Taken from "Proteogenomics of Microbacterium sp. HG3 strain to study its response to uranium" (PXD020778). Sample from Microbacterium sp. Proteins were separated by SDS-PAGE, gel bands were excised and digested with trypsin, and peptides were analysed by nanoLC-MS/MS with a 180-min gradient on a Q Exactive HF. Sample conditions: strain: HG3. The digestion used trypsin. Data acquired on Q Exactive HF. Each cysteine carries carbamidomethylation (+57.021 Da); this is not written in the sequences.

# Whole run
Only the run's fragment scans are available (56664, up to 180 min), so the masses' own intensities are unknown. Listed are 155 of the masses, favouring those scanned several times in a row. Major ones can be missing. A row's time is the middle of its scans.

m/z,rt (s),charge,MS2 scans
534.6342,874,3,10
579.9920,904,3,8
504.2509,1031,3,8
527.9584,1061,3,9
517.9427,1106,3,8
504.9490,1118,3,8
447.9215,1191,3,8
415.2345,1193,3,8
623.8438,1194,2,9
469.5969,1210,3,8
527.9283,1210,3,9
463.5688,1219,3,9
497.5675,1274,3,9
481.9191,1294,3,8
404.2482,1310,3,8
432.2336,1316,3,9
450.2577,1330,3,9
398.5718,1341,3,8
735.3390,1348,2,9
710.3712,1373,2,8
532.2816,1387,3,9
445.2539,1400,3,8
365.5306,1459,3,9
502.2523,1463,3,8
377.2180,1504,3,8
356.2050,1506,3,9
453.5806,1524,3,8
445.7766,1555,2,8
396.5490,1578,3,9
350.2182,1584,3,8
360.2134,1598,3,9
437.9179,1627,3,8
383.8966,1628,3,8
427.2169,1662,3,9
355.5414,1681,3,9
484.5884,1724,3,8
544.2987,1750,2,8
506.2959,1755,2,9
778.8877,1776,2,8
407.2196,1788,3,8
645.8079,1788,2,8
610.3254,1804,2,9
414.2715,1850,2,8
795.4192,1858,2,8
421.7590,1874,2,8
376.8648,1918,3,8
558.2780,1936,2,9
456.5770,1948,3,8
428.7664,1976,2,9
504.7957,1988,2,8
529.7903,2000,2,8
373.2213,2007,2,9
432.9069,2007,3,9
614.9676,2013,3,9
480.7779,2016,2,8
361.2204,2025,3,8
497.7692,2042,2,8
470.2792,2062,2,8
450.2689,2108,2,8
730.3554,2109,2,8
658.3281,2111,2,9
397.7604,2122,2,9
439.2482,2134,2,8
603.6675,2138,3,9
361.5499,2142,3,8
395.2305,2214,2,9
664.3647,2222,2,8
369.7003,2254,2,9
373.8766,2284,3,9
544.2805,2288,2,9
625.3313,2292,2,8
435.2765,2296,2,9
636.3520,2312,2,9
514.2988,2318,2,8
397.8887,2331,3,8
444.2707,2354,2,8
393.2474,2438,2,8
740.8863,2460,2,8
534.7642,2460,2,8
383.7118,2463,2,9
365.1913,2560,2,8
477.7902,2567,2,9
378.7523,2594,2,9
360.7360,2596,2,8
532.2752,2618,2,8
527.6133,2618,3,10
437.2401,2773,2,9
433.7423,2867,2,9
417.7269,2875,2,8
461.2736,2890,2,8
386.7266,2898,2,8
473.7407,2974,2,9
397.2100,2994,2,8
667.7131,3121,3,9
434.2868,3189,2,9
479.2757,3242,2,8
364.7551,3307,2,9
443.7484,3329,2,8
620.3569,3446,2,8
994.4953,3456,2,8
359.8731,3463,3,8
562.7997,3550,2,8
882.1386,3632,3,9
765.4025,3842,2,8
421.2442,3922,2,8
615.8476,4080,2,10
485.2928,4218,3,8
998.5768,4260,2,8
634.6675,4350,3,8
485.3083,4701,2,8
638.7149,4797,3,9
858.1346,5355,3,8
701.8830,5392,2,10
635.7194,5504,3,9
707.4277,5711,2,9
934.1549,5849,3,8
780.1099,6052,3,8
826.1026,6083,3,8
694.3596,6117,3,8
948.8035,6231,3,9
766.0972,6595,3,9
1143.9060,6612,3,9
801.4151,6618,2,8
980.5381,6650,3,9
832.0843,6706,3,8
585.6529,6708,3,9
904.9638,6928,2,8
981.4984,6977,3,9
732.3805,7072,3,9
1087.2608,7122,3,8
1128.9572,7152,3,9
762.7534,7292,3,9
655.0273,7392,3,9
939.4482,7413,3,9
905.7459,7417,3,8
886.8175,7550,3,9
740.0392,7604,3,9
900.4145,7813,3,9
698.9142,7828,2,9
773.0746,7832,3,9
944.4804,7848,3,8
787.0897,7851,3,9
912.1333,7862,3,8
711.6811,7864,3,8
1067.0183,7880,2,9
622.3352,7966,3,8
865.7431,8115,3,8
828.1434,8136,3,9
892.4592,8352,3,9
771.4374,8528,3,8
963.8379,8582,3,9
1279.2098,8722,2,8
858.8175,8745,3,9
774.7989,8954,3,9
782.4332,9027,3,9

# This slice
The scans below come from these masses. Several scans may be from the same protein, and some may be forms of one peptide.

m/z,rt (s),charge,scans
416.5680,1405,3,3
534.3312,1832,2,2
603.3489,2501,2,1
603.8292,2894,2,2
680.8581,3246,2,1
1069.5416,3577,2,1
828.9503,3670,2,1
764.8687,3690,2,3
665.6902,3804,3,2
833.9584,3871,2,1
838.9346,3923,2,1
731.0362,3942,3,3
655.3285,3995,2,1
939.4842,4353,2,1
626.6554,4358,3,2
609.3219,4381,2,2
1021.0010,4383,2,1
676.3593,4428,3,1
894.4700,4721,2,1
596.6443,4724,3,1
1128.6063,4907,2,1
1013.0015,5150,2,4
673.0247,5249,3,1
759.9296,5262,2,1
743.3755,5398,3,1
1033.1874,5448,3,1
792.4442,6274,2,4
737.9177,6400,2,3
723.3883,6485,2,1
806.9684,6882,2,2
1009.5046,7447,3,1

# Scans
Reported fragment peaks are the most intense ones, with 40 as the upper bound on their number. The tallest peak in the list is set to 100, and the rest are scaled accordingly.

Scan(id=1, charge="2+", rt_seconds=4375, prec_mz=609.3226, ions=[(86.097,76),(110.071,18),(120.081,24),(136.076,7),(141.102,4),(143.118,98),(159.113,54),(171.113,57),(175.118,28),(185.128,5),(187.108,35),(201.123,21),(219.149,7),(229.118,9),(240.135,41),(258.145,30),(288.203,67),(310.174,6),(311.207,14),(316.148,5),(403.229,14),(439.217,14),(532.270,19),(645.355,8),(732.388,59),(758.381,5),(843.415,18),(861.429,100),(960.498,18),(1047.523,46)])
Call: GLSVESLEDLR (prob. 99%)
Source protein: Phosphoenolpyruvate carboxylase (ppc, A0A4Y4BB56, Microbacterium maritypicum)
Assignments:
ion	m/z
imm(L/I)	86.097
a2+	143.118
int SV-CO	159.113
b2+	171.113
y1+	175.118
int SV	187.108
int LS	201.123
int VE	229.118
b3-H2O+	240.135
b3+	258.145
y2+	288.203
int SVE	316.148
y3+	403.229
y4+	532.270
y5+	645.355
y6+	732.388
y7-H2O+	843.415
y7+	861.429
y8+	960.498
y9+	1047.523

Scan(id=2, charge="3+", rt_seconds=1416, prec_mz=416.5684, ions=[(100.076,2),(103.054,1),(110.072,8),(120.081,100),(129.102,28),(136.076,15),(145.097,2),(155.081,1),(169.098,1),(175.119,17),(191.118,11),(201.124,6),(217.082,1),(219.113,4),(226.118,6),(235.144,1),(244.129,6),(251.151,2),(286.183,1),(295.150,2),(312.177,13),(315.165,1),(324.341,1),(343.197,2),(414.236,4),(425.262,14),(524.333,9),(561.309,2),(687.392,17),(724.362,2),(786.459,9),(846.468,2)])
Call: FADKVYVIHR (prob. 99%)
Source protein: Thioredoxin reductase (trxB, A0AAD3X076, Microbacterium maritypicum)
Assignments:
ion	m/z
imm(H)	110.072
imm(F)	120.081
imm(Y)	136.076
y1+	175.119
a2+	191.118
b2+	219.113
int DK	244.129
int IH	251.151
y2-NH3+	295.150
y2+	312.177
int ADK	315.165
int DKV	343.197
int ADKV	414.236
y3+	425.262
y4+	524.333
b5+	561.309
y5+	687.392
b6+	724.362
y6+	786.459

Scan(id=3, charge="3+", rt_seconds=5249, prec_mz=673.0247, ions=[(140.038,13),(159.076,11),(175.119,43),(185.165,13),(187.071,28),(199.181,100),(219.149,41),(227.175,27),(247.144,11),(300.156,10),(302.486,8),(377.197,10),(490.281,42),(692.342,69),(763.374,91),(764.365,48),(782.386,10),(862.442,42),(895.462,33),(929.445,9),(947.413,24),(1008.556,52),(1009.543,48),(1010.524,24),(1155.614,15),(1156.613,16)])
Call: LLDGGRPDAIFVASDLMAR (prob. 99%)
Source protein: LacI family DNA-binding transcriptional regulator (PWF71_02205, A0AAJ6AQX4, Microbacterium maritypicum)
Assignments:
ion	m/z
int AS	159.076
y1+	175.119
int DA	187.071
a2+	199.181
int FV-CO	219.149
b2+	227.175
int FV	247.144
int DAI	300.156
y3+	377.197
y4+	490.281
y6+	692.342
y7+	763.374
y8+	862.442
b9+	895.462
b11+	1155.614
b11+ isotope	1156.613

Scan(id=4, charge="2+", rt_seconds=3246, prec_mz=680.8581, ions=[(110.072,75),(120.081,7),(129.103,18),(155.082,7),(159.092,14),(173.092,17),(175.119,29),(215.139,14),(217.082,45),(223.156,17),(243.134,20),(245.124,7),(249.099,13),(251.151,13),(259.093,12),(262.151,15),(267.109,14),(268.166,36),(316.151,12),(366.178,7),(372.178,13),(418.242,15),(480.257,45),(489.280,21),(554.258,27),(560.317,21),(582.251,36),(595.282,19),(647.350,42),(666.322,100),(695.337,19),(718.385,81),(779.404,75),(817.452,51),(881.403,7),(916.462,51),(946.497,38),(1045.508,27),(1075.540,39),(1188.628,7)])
Call: ATIEEVASAAGVSR (prob. 99%)
Source protein: LacI family DNA-binding transcriptional regulator (PWF71_02205, A0AAJ6AQX4, Microbacterium maritypicum)
Assignments:
ion	m/z
b2-H2O+	155.082
b2+	173.092
y1+	175.119
y2-NH3+	245.124
y2+	262.151
b3-H2O+	268.166
int IEE	372.178
y4+	418.242
y5+	489.280
y6+	560.317
y7+	647.350
y8+	718.385
y9+	817.452
y10+	946.497
y11+	1075.540
y12+	1188.628
Probably mixed in: TDVEHIADAFSR, charge 2, m/z 680.83; its peaks: b2+ 217.082, b3+ 316.151, y4+ 480.257, b5+ 582.251, y5+ 595.282, y6+ 666.322, b6+ 695.337, y7+ 779.404, b8+ 881.403, y8+ 916.462, y9+ 1045.508

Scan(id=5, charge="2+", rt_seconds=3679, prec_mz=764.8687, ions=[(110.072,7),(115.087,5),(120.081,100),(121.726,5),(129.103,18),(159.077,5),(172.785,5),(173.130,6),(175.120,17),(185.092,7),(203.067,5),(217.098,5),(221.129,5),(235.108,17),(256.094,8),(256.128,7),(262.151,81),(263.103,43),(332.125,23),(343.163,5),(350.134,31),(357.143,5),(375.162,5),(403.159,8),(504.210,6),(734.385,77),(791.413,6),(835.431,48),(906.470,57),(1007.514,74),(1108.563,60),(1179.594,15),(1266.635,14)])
Call: FDSATTATPLFDSR (prob. 99%)
Assignments:
ion	m/z
imm(F)	120.081
int SA	159.077
y1+	175.120
int DS	203.067
a2+	235.108
y2+	262.151
b2+	263.103
b3-H2O+	332.125
b3+	350.134
b4-H2O+	403.159
b5-H2O+	504.210
y6+	734.385
y7+	835.431
y8+	906.470
y9+	1007.514
y10+	1108.563
y11+	1179.594
y12+	1266.635

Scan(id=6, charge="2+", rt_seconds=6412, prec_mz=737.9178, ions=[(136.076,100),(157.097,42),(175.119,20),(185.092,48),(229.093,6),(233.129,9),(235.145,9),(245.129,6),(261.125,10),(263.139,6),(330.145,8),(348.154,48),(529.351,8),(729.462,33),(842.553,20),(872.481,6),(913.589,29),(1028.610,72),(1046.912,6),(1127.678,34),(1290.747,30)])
Call: SPYVDALSLLQLR (prob. 99%)
Source protein: Phosphoenolpyruvate carboxylase (ppc, A0A4Y4BB56, Microbacterium maritypicum)
Assignments:
ion	m/z
imm(Y)	136.076
a2+	157.097
y1+	175.119
b2+	185.092
int PY-CO	233.129
int YV-CO	235.145
int PY	261.125
int YV	263.139
b3-H2O+	330.145
b3+	348.154
y4+	529.351
y6+	729.462
y7+	842.553
y8+	913.589
y9+	1028.610
y10+	1127.678
y11+	1290.747

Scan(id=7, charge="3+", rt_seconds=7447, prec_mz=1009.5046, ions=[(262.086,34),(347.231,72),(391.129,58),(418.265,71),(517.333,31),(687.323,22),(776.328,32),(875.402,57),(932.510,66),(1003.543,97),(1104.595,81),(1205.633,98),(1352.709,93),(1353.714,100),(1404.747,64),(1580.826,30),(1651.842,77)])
Call: M[Oxidation]NETAAAAVAGTATVADIFTTAQDTAVASLK (prob. 90%)
Assignments:
ion	m/z
b2+	262.086
y3+	347.231
b3+	391.129
y4+	418.265
y5+	517.333
b8+	776.328
b9+	875.402
y9+	932.510
y10+	1003.543
y11+	1104.595
y12+	1205.633
y13+	1352.709
y13+ isotope	1353.714
y15+	1580.826
y16+	1651.842

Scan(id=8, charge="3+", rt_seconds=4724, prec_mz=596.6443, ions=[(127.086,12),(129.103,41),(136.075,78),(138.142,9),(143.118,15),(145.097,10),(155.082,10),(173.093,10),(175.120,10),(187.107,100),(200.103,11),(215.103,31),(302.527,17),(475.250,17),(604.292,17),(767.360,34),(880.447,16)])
Call: DVGPVAANLALYEAQEK (prob. 90%)
Source protein: Phosphoenolpyruvate carboxylase (ppc, A0A4Y4BB56, Microbacterium maritypicum)
Assignments:
ion	m/z
int GP-CO	127.086
y1-H2O+	129.103
imm(Y)	136.075
int GP	155.082
a2+	187.107
int AQ	200.103
b2+	215.103
y4+	475.250
y5+	604.292
y6+	767.360
y7+	880.447

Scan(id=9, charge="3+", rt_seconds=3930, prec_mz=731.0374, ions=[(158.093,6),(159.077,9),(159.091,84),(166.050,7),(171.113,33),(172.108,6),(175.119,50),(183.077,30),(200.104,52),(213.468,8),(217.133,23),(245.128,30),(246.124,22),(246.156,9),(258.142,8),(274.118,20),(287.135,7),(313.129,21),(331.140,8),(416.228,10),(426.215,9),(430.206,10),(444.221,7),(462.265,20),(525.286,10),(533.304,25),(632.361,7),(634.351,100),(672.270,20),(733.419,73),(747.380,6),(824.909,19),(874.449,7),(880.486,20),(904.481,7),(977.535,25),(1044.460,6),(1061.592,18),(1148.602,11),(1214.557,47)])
Call: IGSWVGGDRDGNPFVTASVTR (prob. 99%)
Source protein: Phosphoenolpyruvate carboxylase (ppc, A0A4Y4BB56, Microbacterium maritypicum)
Assignments:
ion	m/z
y1-NH3+	158.093
int AS	159.077
imm(W)	159.091
b2+	171.113
y1+	175.119
int PF-CO	217.133
int PF	245.128
int SW-CO	246.124
b3+	258.142
int SW	274.118
int GSW-H2O	313.129
int GSW	331.140
a4+	416.228
b4-H2O+	426.215
int GSWV	430.206
b4+	444.221
y4+	462.265
b5-H2O+	525.286
y5+	533.304
y6+	634.351
y7+	733.419
y16++	824.909
y17++	874.449
y8+	880.486
y9+	977.535
y11+	1148.602
b12+	1214.557

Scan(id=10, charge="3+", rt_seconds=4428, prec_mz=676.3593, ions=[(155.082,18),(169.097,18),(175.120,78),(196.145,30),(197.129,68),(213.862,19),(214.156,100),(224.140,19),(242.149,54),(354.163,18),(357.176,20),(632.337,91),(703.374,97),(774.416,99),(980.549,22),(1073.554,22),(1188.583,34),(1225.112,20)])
Call: QILQDLKDGELAAGEIASR (prob. 90%)
Source protein: Metalloregulator ArsR/SmtB family transcription factor (NMQ05_16330, A0ACD4B5D8, Microbacterium maritypicum)
Assignments:
ion	m/z
y1+	175.120
a2+	214.156
b2-H2O+	224.140
b2+	242.149
int LQD	357.176
y6+	632.337
y7+	703.374
y8+	774.416
y11+	1073.554
y12+	1188.583

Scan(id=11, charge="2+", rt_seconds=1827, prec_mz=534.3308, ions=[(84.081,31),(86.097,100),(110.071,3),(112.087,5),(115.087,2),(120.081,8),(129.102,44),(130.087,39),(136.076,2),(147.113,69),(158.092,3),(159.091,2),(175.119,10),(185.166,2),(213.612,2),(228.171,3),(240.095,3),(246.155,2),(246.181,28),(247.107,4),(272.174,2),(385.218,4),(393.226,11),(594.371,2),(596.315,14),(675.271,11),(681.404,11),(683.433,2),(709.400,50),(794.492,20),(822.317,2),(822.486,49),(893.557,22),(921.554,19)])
Call: IDRPNLLVK (prob. 99%)
Assignments:
ion	m/z
imm(K-NH3)	84.081
imm(L/I)	86.097
imm(R-NH3)	112.087
y1-H2O+	129.102
y1-NH3+	130.087
y1+	147.113
y2-H2O+	228.171
y2+	246.181
b3+	385.218
b5+	596.315
a6+	681.404
y6+	683.433
b6+	709.400
a7+	794.492
b7+	822.486
a8+	893.557
b8+	921.554

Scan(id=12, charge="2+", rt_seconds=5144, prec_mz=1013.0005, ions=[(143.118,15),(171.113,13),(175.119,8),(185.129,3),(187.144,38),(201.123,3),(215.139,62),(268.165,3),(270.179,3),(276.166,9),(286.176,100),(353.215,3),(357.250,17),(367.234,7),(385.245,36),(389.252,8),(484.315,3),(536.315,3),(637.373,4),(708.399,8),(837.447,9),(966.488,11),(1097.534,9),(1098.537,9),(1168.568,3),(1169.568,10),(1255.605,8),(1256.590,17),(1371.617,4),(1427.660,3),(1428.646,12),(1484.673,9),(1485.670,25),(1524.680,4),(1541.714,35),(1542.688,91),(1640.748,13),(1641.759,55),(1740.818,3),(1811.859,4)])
Call: TIAVVGGGDSAMEEATFLTR (prob. 99%)
Source protein: Thioredoxin reductase (trxB, A0AAD3X076, Microbacterium maritypicum)
Assignments:
ion	m/z
int AV-CO	143.118
int AV	171.113
y1+	175.119
int IA	185.129
a2+	187.144
b2+	215.139
b3-H2O+	268.165
int AVV	270.179
y2+	276.166
b3+	286.176
a4+	357.250
b4-H2O+	367.234
b4+	385.245
y3+	389.252
b5+	484.315
y4+	536.315
y5+	637.373
y6+	708.399
y7+	837.447
y8+	966.488
y9+	1097.534
y9+ isotope	1098.537
y10+	1168.568
y11+	1255.605
y13+	1427.660
y14+	1484.673
y15-NH3+	1524.680
y15+	1541.714
y16+	1640.748

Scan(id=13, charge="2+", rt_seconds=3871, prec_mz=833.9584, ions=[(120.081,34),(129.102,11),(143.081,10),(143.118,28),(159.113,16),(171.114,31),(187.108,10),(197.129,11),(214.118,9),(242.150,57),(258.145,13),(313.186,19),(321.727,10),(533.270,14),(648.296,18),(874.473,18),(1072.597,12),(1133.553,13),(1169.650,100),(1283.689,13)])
Call: AVAAANPVVLIDGGSGAGK (prob. 99%)
Assignments:
ion	m/z
y1-H2O+	129.102
int AA	143.081
a2+	143.118
b2+	171.114
y2-NH3+	187.108
int PV	197.129
int AAA	214.118
b3+	242.150
y3-NH3+	258.145
b4+	313.186
y7+	533.270
y8+	648.296
y10+	874.473
y12+	1072.597
y13+	1169.650
y14+	1283.689

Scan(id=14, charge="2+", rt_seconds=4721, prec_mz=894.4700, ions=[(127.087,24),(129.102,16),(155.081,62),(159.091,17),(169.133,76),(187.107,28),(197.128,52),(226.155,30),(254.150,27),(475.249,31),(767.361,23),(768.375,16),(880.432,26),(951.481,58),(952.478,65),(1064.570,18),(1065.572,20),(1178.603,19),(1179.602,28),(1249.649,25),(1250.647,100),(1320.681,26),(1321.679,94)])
The same neutral mass as scan 8, in a different charge state and at about the same time. Shared peaks include that scan's y4+, y6+ and y7+.
Call: DVGPVAANLALYEAQEK (prob. 90%)
Source protein: Phosphoenolpyruvate carboxylase (ppc, A0A4Y4BB56, Microbacterium maritypicum)
Assignments:
ion	m/z
y1-H2O+	129.102
a2+	187.107
int VGP	254.150
y4+	475.249
y6+	767.361
y7+	880.432
y8+	951.481
y8+ isotope	952.478
y9+	1064.570
y9+ isotope	1065.572
y10+	1178.603
y11+	1249.649
y12+	1320.681

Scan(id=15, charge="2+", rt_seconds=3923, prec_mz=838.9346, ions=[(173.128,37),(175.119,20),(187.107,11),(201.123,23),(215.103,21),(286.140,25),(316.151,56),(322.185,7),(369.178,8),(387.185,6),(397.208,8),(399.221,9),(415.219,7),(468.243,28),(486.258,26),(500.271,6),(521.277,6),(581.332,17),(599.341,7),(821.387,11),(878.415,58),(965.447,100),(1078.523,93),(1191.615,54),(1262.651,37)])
Call: TVDVAIISGGNEAQFR (prob. 99%)
Source protein: HAD-IIB family hydrolase (NMQ05_13930, A0ACD4B4F2, Microbacterium maritypicum)
Assignments:
ion	m/z
a2+	173.128
y1+	175.119
int VD-CO	187.107
b2+	201.123
int VD	215.103
int DVA	286.140
b3+	316.151
y2+	322.185
b4-H2O+	397.208
b4+	415.219
b5-H2O+	468.243
b5+	486.258
y4+	521.277
b6-H2O+	581.332
b6+	599.341
y7+	821.387
y8+	878.415
y9+	965.447
y10+	1078.523
y11+	1191.615
y12+	1262.651

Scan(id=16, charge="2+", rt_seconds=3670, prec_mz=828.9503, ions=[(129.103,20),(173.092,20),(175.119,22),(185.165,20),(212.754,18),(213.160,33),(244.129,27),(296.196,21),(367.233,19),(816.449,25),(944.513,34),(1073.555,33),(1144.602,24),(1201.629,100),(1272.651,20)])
Call: LVTAAGAEGASLQELAR (prob. 99%)
Assignments:
ion	m/z
int TA	173.092
y1+	175.119
a2+	185.165
b2+	213.160
int TAA	244.129
b3-H2O+	296.196
b4-H2O+	367.233
y7+	816.449
y9+	944.513
y10+	1073.555
y11+	1144.602
y12+	1201.629
y13+	1272.651

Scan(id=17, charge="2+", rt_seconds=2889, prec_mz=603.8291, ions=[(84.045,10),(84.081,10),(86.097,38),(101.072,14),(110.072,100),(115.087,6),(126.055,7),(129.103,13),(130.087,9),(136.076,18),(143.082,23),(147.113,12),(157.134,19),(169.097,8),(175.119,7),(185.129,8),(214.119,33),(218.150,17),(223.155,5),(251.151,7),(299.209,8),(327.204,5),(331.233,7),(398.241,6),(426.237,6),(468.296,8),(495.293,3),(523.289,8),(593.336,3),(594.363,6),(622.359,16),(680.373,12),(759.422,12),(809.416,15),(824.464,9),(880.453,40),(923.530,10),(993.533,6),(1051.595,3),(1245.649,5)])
Call: AAAIAESFTVAR (prob. 99%)
Source protein: Phosphoenolpyruvate carboxylase (ppc, A0A4Y4BB56, Microbacterium maritypicum)
Assignments:
ion	m/z
imm(E-H2O)	84.045
imm(L/I)	86.097
a2+	115.087
b2+	143.082
y1+	175.119
b3+	214.119
a4+	299.209
b4+	327.204
b5+	398.241
y5+	593.336
y6+	680.373
y7+	809.416
y8+	880.453
y9+	993.533

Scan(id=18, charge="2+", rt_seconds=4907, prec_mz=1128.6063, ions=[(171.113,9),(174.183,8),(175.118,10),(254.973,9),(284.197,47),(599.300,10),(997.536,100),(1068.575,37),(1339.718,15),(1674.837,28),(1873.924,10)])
Call: GILVAQGDYGTLAPGEQAAGVLR (prob. 90%)
Assignments:
ion	m/z
b2+	171.113
y1+	175.118
b3+	284.197
y10+	997.536
y11+	1068.575
y14+	1339.718
y17+	1674.837
y19+	1873.924

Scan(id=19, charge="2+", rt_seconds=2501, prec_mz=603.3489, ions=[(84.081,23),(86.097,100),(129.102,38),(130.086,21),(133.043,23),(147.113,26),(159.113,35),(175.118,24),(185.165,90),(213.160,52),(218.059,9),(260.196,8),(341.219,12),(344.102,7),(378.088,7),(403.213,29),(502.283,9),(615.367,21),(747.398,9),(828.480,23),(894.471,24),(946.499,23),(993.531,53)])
Call: LVVFSRDELK (prob. 99%)
Assignments:
ion	m/z
imm(K-NH3)	84.081
imm(L/I)	86.097
y1-H2O+	129.102
y1-NH3+	130.086
y1+	147.113
a2+	185.165
b2+	213.160
y2+	260.196
y6+	747.398
y7+	894.471
b8+	946.499
y8+	993.531

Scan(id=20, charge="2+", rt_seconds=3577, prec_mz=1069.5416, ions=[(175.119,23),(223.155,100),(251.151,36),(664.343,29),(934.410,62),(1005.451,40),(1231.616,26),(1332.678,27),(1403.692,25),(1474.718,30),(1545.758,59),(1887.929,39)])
Call: HIDQVAAATLLASSPTEEER (prob. 90%)
Source protein: Phosphoenolpyruvate carboxylase (ppc, A0A4Y4BB56, Microbacterium maritypicum)
Assignments:
ion	m/z
y1+	175.119
a2+	223.155
b2+	251.151
b6+	664.343
y8+	934.410
y9+	1005.451
y11+	1231.616
y12+	1332.678
y13+	1403.692
y14+	1474.718
y15+	1545.758
y18+	1887.929

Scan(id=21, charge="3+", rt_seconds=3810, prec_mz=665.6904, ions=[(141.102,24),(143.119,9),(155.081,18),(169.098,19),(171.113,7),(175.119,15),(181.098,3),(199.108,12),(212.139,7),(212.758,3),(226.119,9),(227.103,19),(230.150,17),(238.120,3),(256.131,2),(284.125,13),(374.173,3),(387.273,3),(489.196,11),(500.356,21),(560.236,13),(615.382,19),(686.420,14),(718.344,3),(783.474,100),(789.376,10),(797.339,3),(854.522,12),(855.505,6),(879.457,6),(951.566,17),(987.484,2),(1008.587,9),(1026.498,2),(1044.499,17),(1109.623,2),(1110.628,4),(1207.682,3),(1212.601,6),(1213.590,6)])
Call: TKPEFDAPTGPAPADLVIR (prob. 99%)
Assignments:
ion	m/z
int AP-CO	141.102
int GP	155.081
int AP	169.098
int PT-CO	171.113
y1+	175.119
int PT-H2O	181.098
int PT	199.108
b2-H2O+	212.139
int GPA	226.119
int PE	227.103
b2+	230.150
int PTG-H2O	238.120
int PTG	256.131
int DAP	284.125
int PEF	374.173
y3+	387.273
int PEFD	489.196
y4+	500.356
int PEFDA	560.236
y5+	615.382
y6+	686.420
b6+	718.344
y7+	783.474
b7+	789.376
y8+	854.522
y9+	951.566
b9+	987.484
y10+	1008.587
b10-H2O+	1026.498
b10+	1044.499
y11+	1109.623
b12+	1212.601

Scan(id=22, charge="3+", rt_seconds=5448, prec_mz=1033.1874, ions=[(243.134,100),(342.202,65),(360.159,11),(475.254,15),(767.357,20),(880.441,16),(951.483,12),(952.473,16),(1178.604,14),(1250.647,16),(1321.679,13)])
Against scan 14, this peptide measures about 1309.61 Da heavier. Recurring here: that scan's y4+, y6+, y7+, y8+ and y10+.
Call: LEVMLGYSDSSKDVGPVAANLALYEAQEK (prob. 90%)
Source protein: Phosphoenolpyruvate carboxylase (ppc, A0A4Y4BB56, Microbacterium maritypicum)
Assignments:
ion	m/z
b2+	243.134
b3+	342.202
int EVM	360.159
y4+	475.254
y6+	767.357
y7+	880.441
y8+	951.483
y27+++	952.473
y10+	1178.604

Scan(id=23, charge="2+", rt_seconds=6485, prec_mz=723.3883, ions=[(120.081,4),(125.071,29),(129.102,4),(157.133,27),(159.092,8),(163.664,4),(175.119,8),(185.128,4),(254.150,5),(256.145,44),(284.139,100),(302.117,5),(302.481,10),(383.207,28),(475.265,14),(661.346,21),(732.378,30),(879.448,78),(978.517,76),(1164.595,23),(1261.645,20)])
Call: AIPWVFAWTQAR (prob. 99%)
Source protein: Phosphoenolpyruvate carboxylase (ppc, A0A4Y4BB56, Microbacterium maritypicum)
Assignments:
ion	m/z
imm(F)	120.081
a2+	157.133
imm(W)	159.092
y1+	175.119
b2+	185.128
int PW-CO	256.145
int PW	284.139
int PWV	383.207
y4+	475.265
y5+	661.346
y6+	732.378
y7+	879.448
y8+	978.517
y9+	1164.595
y10+	1261.645

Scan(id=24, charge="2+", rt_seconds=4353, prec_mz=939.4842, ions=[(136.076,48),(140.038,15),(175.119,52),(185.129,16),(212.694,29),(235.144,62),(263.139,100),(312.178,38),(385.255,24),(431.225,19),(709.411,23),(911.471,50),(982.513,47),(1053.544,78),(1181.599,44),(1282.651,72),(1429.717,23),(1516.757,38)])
Call: YVVSFTQAASDLANVHR (prob. 90%)
Source protein: Phosphoenolpyruvate carboxylase (ppc, A0A4Y4BB56, Microbacterium maritypicum)
Assignments:
ion	m/z
imm(Y)	136.076
y1+	175.119
int LA	185.129
a2+	235.144
b2+	263.139
y2+	312.178
b4-H2O+	431.225
y6+	709.411
y8+	911.471
y9+	982.513
y10+	1053.544
y11+	1181.599
y13+	1429.717
y14+	1516.757

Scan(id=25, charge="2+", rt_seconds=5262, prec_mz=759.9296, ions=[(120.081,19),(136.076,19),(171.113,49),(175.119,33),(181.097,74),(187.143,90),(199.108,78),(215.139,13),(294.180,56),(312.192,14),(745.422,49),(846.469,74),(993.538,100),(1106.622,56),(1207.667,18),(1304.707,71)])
Call: TIPTIFTGAVLTER (prob. 99%)
Assignments:
ion	m/z
imm(F)	120.081
int AV	171.113
y1+	175.119
int PT-H2O	181.097
a2+	187.143
int PT	199.108
b2+	215.139
b3-H2O+	294.180
b3+	312.192
y7+	745.422
y8+	846.469
y9+	993.538
y10+	1106.622
y11+	1207.667
y12+	1304.707

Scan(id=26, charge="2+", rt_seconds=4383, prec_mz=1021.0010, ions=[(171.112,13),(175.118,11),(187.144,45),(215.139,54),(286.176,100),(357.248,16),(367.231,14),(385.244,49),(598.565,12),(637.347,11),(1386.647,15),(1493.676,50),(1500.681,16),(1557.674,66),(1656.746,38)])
Against scan 12, the neutral mass is about 16.00 Da heavier. Recurring here: scan 12's b2+, b3+, b4+ and y1+. Moved by the same mass: that scan's y14+ to 1500.681, y16+ to 1656.746.
Call: TIAVVGGGDSAM[Oxidation]EEATFLTR (prob. 90%)
Source protein: Thioredoxin reductase (trxB, A0AAD3X076, Microbacterium maritypicum)
Assignments:
ion	m/z
int AV	171.112
y1+	175.118
a2+	187.144
b2+	215.139
b3+	286.176
a4+	357.248
b4-H2O+	367.231
b4+	385.244
y15-CH4SO+	1493.676
y14+	1500.681
y15+	1557.674
y16+	1656.746

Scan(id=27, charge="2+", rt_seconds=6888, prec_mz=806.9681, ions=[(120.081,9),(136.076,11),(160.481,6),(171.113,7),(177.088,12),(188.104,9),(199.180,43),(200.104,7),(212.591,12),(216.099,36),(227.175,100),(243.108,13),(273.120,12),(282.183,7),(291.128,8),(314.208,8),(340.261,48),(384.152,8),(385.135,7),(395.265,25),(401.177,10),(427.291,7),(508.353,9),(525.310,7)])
Call: LLLLSVSGVAAGLQNTG (prob. 90%)
Source protein: Phosphoenolpyruvate carboxylase (ppc, A0A4Y4BB56, Microbacterium maritypicum)
Assignments:
ion	m/z
int VA	171.113
y2+	177.088
int NT-CO	188.104
a2+	199.180
int AAG	200.104
int NT	216.099
b2+	227.175
int QN	243.108
y3-H2O+	273.120
y3+	291.128
int LLS	314.208
b3+	340.261
y4-H2O+	401.177
int LLLS	427.291

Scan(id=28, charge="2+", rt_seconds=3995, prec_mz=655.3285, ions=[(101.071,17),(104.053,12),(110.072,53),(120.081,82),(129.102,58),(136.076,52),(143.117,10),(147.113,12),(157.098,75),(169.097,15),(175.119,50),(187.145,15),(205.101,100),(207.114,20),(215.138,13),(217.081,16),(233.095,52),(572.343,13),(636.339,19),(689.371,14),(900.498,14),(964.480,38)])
Call: TMIDNVAM[Oxidation]SLAK (prob. 90%)
Source protein: Phosphoenolpyruvate carboxylase (ppc, A0A4Y4BB56, Microbacterium maritypicum)
Assignments:
ion	m/z
imm(M)	104.053
y1-H2O+	129.102
y1+	147.113
a2+	205.101
b2+	233.095
y6-CH4SO+	572.343
y6+	636.339
y9+	964.480

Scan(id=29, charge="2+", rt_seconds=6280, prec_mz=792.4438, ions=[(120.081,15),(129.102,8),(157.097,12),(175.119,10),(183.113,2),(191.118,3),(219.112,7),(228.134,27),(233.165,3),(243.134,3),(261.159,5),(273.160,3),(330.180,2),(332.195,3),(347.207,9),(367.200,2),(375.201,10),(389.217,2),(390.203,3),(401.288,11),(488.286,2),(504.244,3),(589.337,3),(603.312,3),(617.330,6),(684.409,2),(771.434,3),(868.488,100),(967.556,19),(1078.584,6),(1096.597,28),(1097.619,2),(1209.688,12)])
Call: GVAFIEVPSPADILR (prob. 99%)
Source protein: Siderophore-interacting protein (PWF71_01910, A0AAJ5VC26, Microbacterium maritypicum)
Assignments:
ion	m/z
imm(F)	120.081
a2+	129.102
b2+	157.097
y1+	175.119
int AF-CO	191.118
int AF	219.112
b3+	228.134
int FI-CO	233.165
int IE	243.134
int FI	261.159
int AFI	332.195
a4+	347.207
b4+	375.201
int FIE	390.203
y3+	401.288
b5+	488.286
a6+	589.337
b6+	617.330
y6+	684.409
y7+	771.434
y8+	868.488
y9+	967.556
y10-H2O+	1078.584
y10+	1096.597
y11+	1209.688

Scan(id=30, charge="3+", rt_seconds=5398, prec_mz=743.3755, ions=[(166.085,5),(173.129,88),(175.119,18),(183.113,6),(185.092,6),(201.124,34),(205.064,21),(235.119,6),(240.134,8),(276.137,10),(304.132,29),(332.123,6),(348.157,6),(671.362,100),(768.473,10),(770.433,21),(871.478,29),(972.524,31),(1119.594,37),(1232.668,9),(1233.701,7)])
Call: TVM[Oxidation]GVFDETLFTTVPHVYR (prob. 99%)
Source protein: Phosphoenolpyruvate carboxylase (ppc, A0A4Y4BB56, Microbacterium maritypicum)
Assignments:
ion	m/z
a2+	173.129
y1+	175.119
b2-H2O+	183.113
b2+	201.124
int M[Oxidation]G	205.064
int PH	235.119
int VM[Oxidation]G	304.132
b3+	348.157
y5+	671.362
y6+	770.433
y7+	871.478
y8+	972.524
y9+	1119.594
y10+	1232.668

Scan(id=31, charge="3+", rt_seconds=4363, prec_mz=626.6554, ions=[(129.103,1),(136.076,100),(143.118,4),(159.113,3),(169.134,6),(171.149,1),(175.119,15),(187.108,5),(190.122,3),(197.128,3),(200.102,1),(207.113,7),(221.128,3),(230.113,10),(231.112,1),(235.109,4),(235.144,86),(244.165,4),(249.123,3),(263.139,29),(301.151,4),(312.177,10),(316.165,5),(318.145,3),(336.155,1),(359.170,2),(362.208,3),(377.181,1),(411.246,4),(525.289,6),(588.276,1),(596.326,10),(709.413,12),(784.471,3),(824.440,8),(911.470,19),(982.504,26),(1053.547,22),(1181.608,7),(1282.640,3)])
Same neutral mass as scan 24, at another charge and at about the same time. Recurring here: scan 24's b2+, y1+, y2+, y6+, y8+, y9+, y10+ and y11+.
Call: YVVSFTQAASDLANVHR (prob. 99%)
Source protein: Phosphoenolpyruvate carboxylase (ppc, A0A4Y4BB56, Microbacterium maritypicum)
Assignments:
ion	m/z
imm(Y)	136.076
int VS-CO	159.113
y1+	175.119
int VS	187.108
int QA	200.102
int SF-CO	207.113
int FT-CO	221.128
int TQ	230.113
int FT-H2O	231.112
int SF	235.109
a2+	235.144
int FT	249.123
b2+	263.139
int TQA	301.151
y2+	312.177
int SFT-H2O	318.145
int SFT	336.155
int FTQ-H2O	359.170
b3+	362.208
int FTQ	377.181
y3+	411.246
y4+	525.289
y5+	596.326
y6+	709.413
y7+	824.440
y8+	911.470
y9+	982.504
y10+	1053.547
y11+	1181.608
b12+	1282.640

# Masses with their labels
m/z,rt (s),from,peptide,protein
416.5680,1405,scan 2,FADKVYVIHR,trxB
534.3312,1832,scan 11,IDRPNLLVK,-
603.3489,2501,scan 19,LVVFSRDELK,-
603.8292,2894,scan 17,AAAIAESFTVAR,ppc
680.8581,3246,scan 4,ATIEEVASAAGVSR,LacI family DNA-binding transcriptional regulator (A0AAJ6AQX4)
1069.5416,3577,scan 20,HIDQVAAATLLASSPTEEER,ppc
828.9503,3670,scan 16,LVTAAGAEGASLQELAR,-
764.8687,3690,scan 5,FDSATTATPLFDSR,-
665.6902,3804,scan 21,TKPEFDAPTGPAPADLVIR,-
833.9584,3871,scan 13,AVAAANPVVLIDGGSGAGK,-
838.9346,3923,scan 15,TVDVAIISGGNEAQFR,HAD-IIB family hydrolase (A0ACD4B4F2)
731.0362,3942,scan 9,IGSWVGGDRDGNPFVTASVTR,ppc
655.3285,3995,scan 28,TMIDNVAM[Oxidation]SLAK,ppc
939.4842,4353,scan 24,YVVSFTQAASDLANVHR,ppc
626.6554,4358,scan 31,YVVSFTQAASDLANVHR,ppc
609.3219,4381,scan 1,GLSVESLEDLR,ppc
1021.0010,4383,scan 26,TIAVVGGGDSAM[Oxidation]EEATFLTR,trxB
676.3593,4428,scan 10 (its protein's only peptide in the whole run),QILQDLKDGELAAGEIASR,Metalloregulator ArsR/SmtB family transcription factor (A0ACD4B5D8) (rests on one peptide)
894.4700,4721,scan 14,DVGPVAANLALYEAQEK,ppc
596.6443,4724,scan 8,DVGPVAANLALYEAQEK,ppc
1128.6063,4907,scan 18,GILVAQGDYGTLAPGEQAAGVLR,-
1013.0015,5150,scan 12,TIAVVGGGDSAMEEATFLTR,trxB
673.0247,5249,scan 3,LLDGGRPDAIFVASDLMAR,LacI family DNA-binding transcriptional regulator (A0AAJ6AQX4)
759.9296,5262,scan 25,TIPTIFTGAVLTER,-
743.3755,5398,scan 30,TVM[Oxidation]GVFDETLFTTVPHVYR,ppc
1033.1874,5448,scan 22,LEVMLGYSDSSKDVGPVAANLALYEAQEK,ppc
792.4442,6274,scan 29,GVAFIEVPSPADILR,Siderophore-interacting protein (A0AAJ5VC26)
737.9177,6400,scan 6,SPYVDALSLLQLR,ppc
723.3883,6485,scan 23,AIPWVFAWTQAR,ppc
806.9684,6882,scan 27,LLLLSVSGVAAGLQNTG,ppc
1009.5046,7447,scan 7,M[Oxidation]NETAAAAVAGTATVADIFTTAQDTAVASLK,-

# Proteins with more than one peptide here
- Scans 1, 6, 8, 9, 14, 17, 20, 22, 23, 24, 27, 28, 30 and 31: 12 peptides of Phosphoenolpyruvate carboxylase (ppc, A0A4Y4BB56, Microbacterium maritypicum). These scans cover residues 81-92, 233-251, 275-295, 481-497, 549-577, 644-663, 721-743, 777-788, 845-857 and 881-897 of its 897 residues.
- Scans 2, 12 and 26: 2 peptides of Thioredoxin reductase (trxB, A0AAD3X076, Microbacterium maritypicum). These scans cover residues 145-174 of its 326 residues.
- Scans 3 and 4: 2 peptides of LacI family DNA-binding transcriptional regulator (PWF71_02205, A0AAJ6AQX4, Microbacterium maritypicum). These scans cover residues 5-18 and 235-253 of its 331 residues.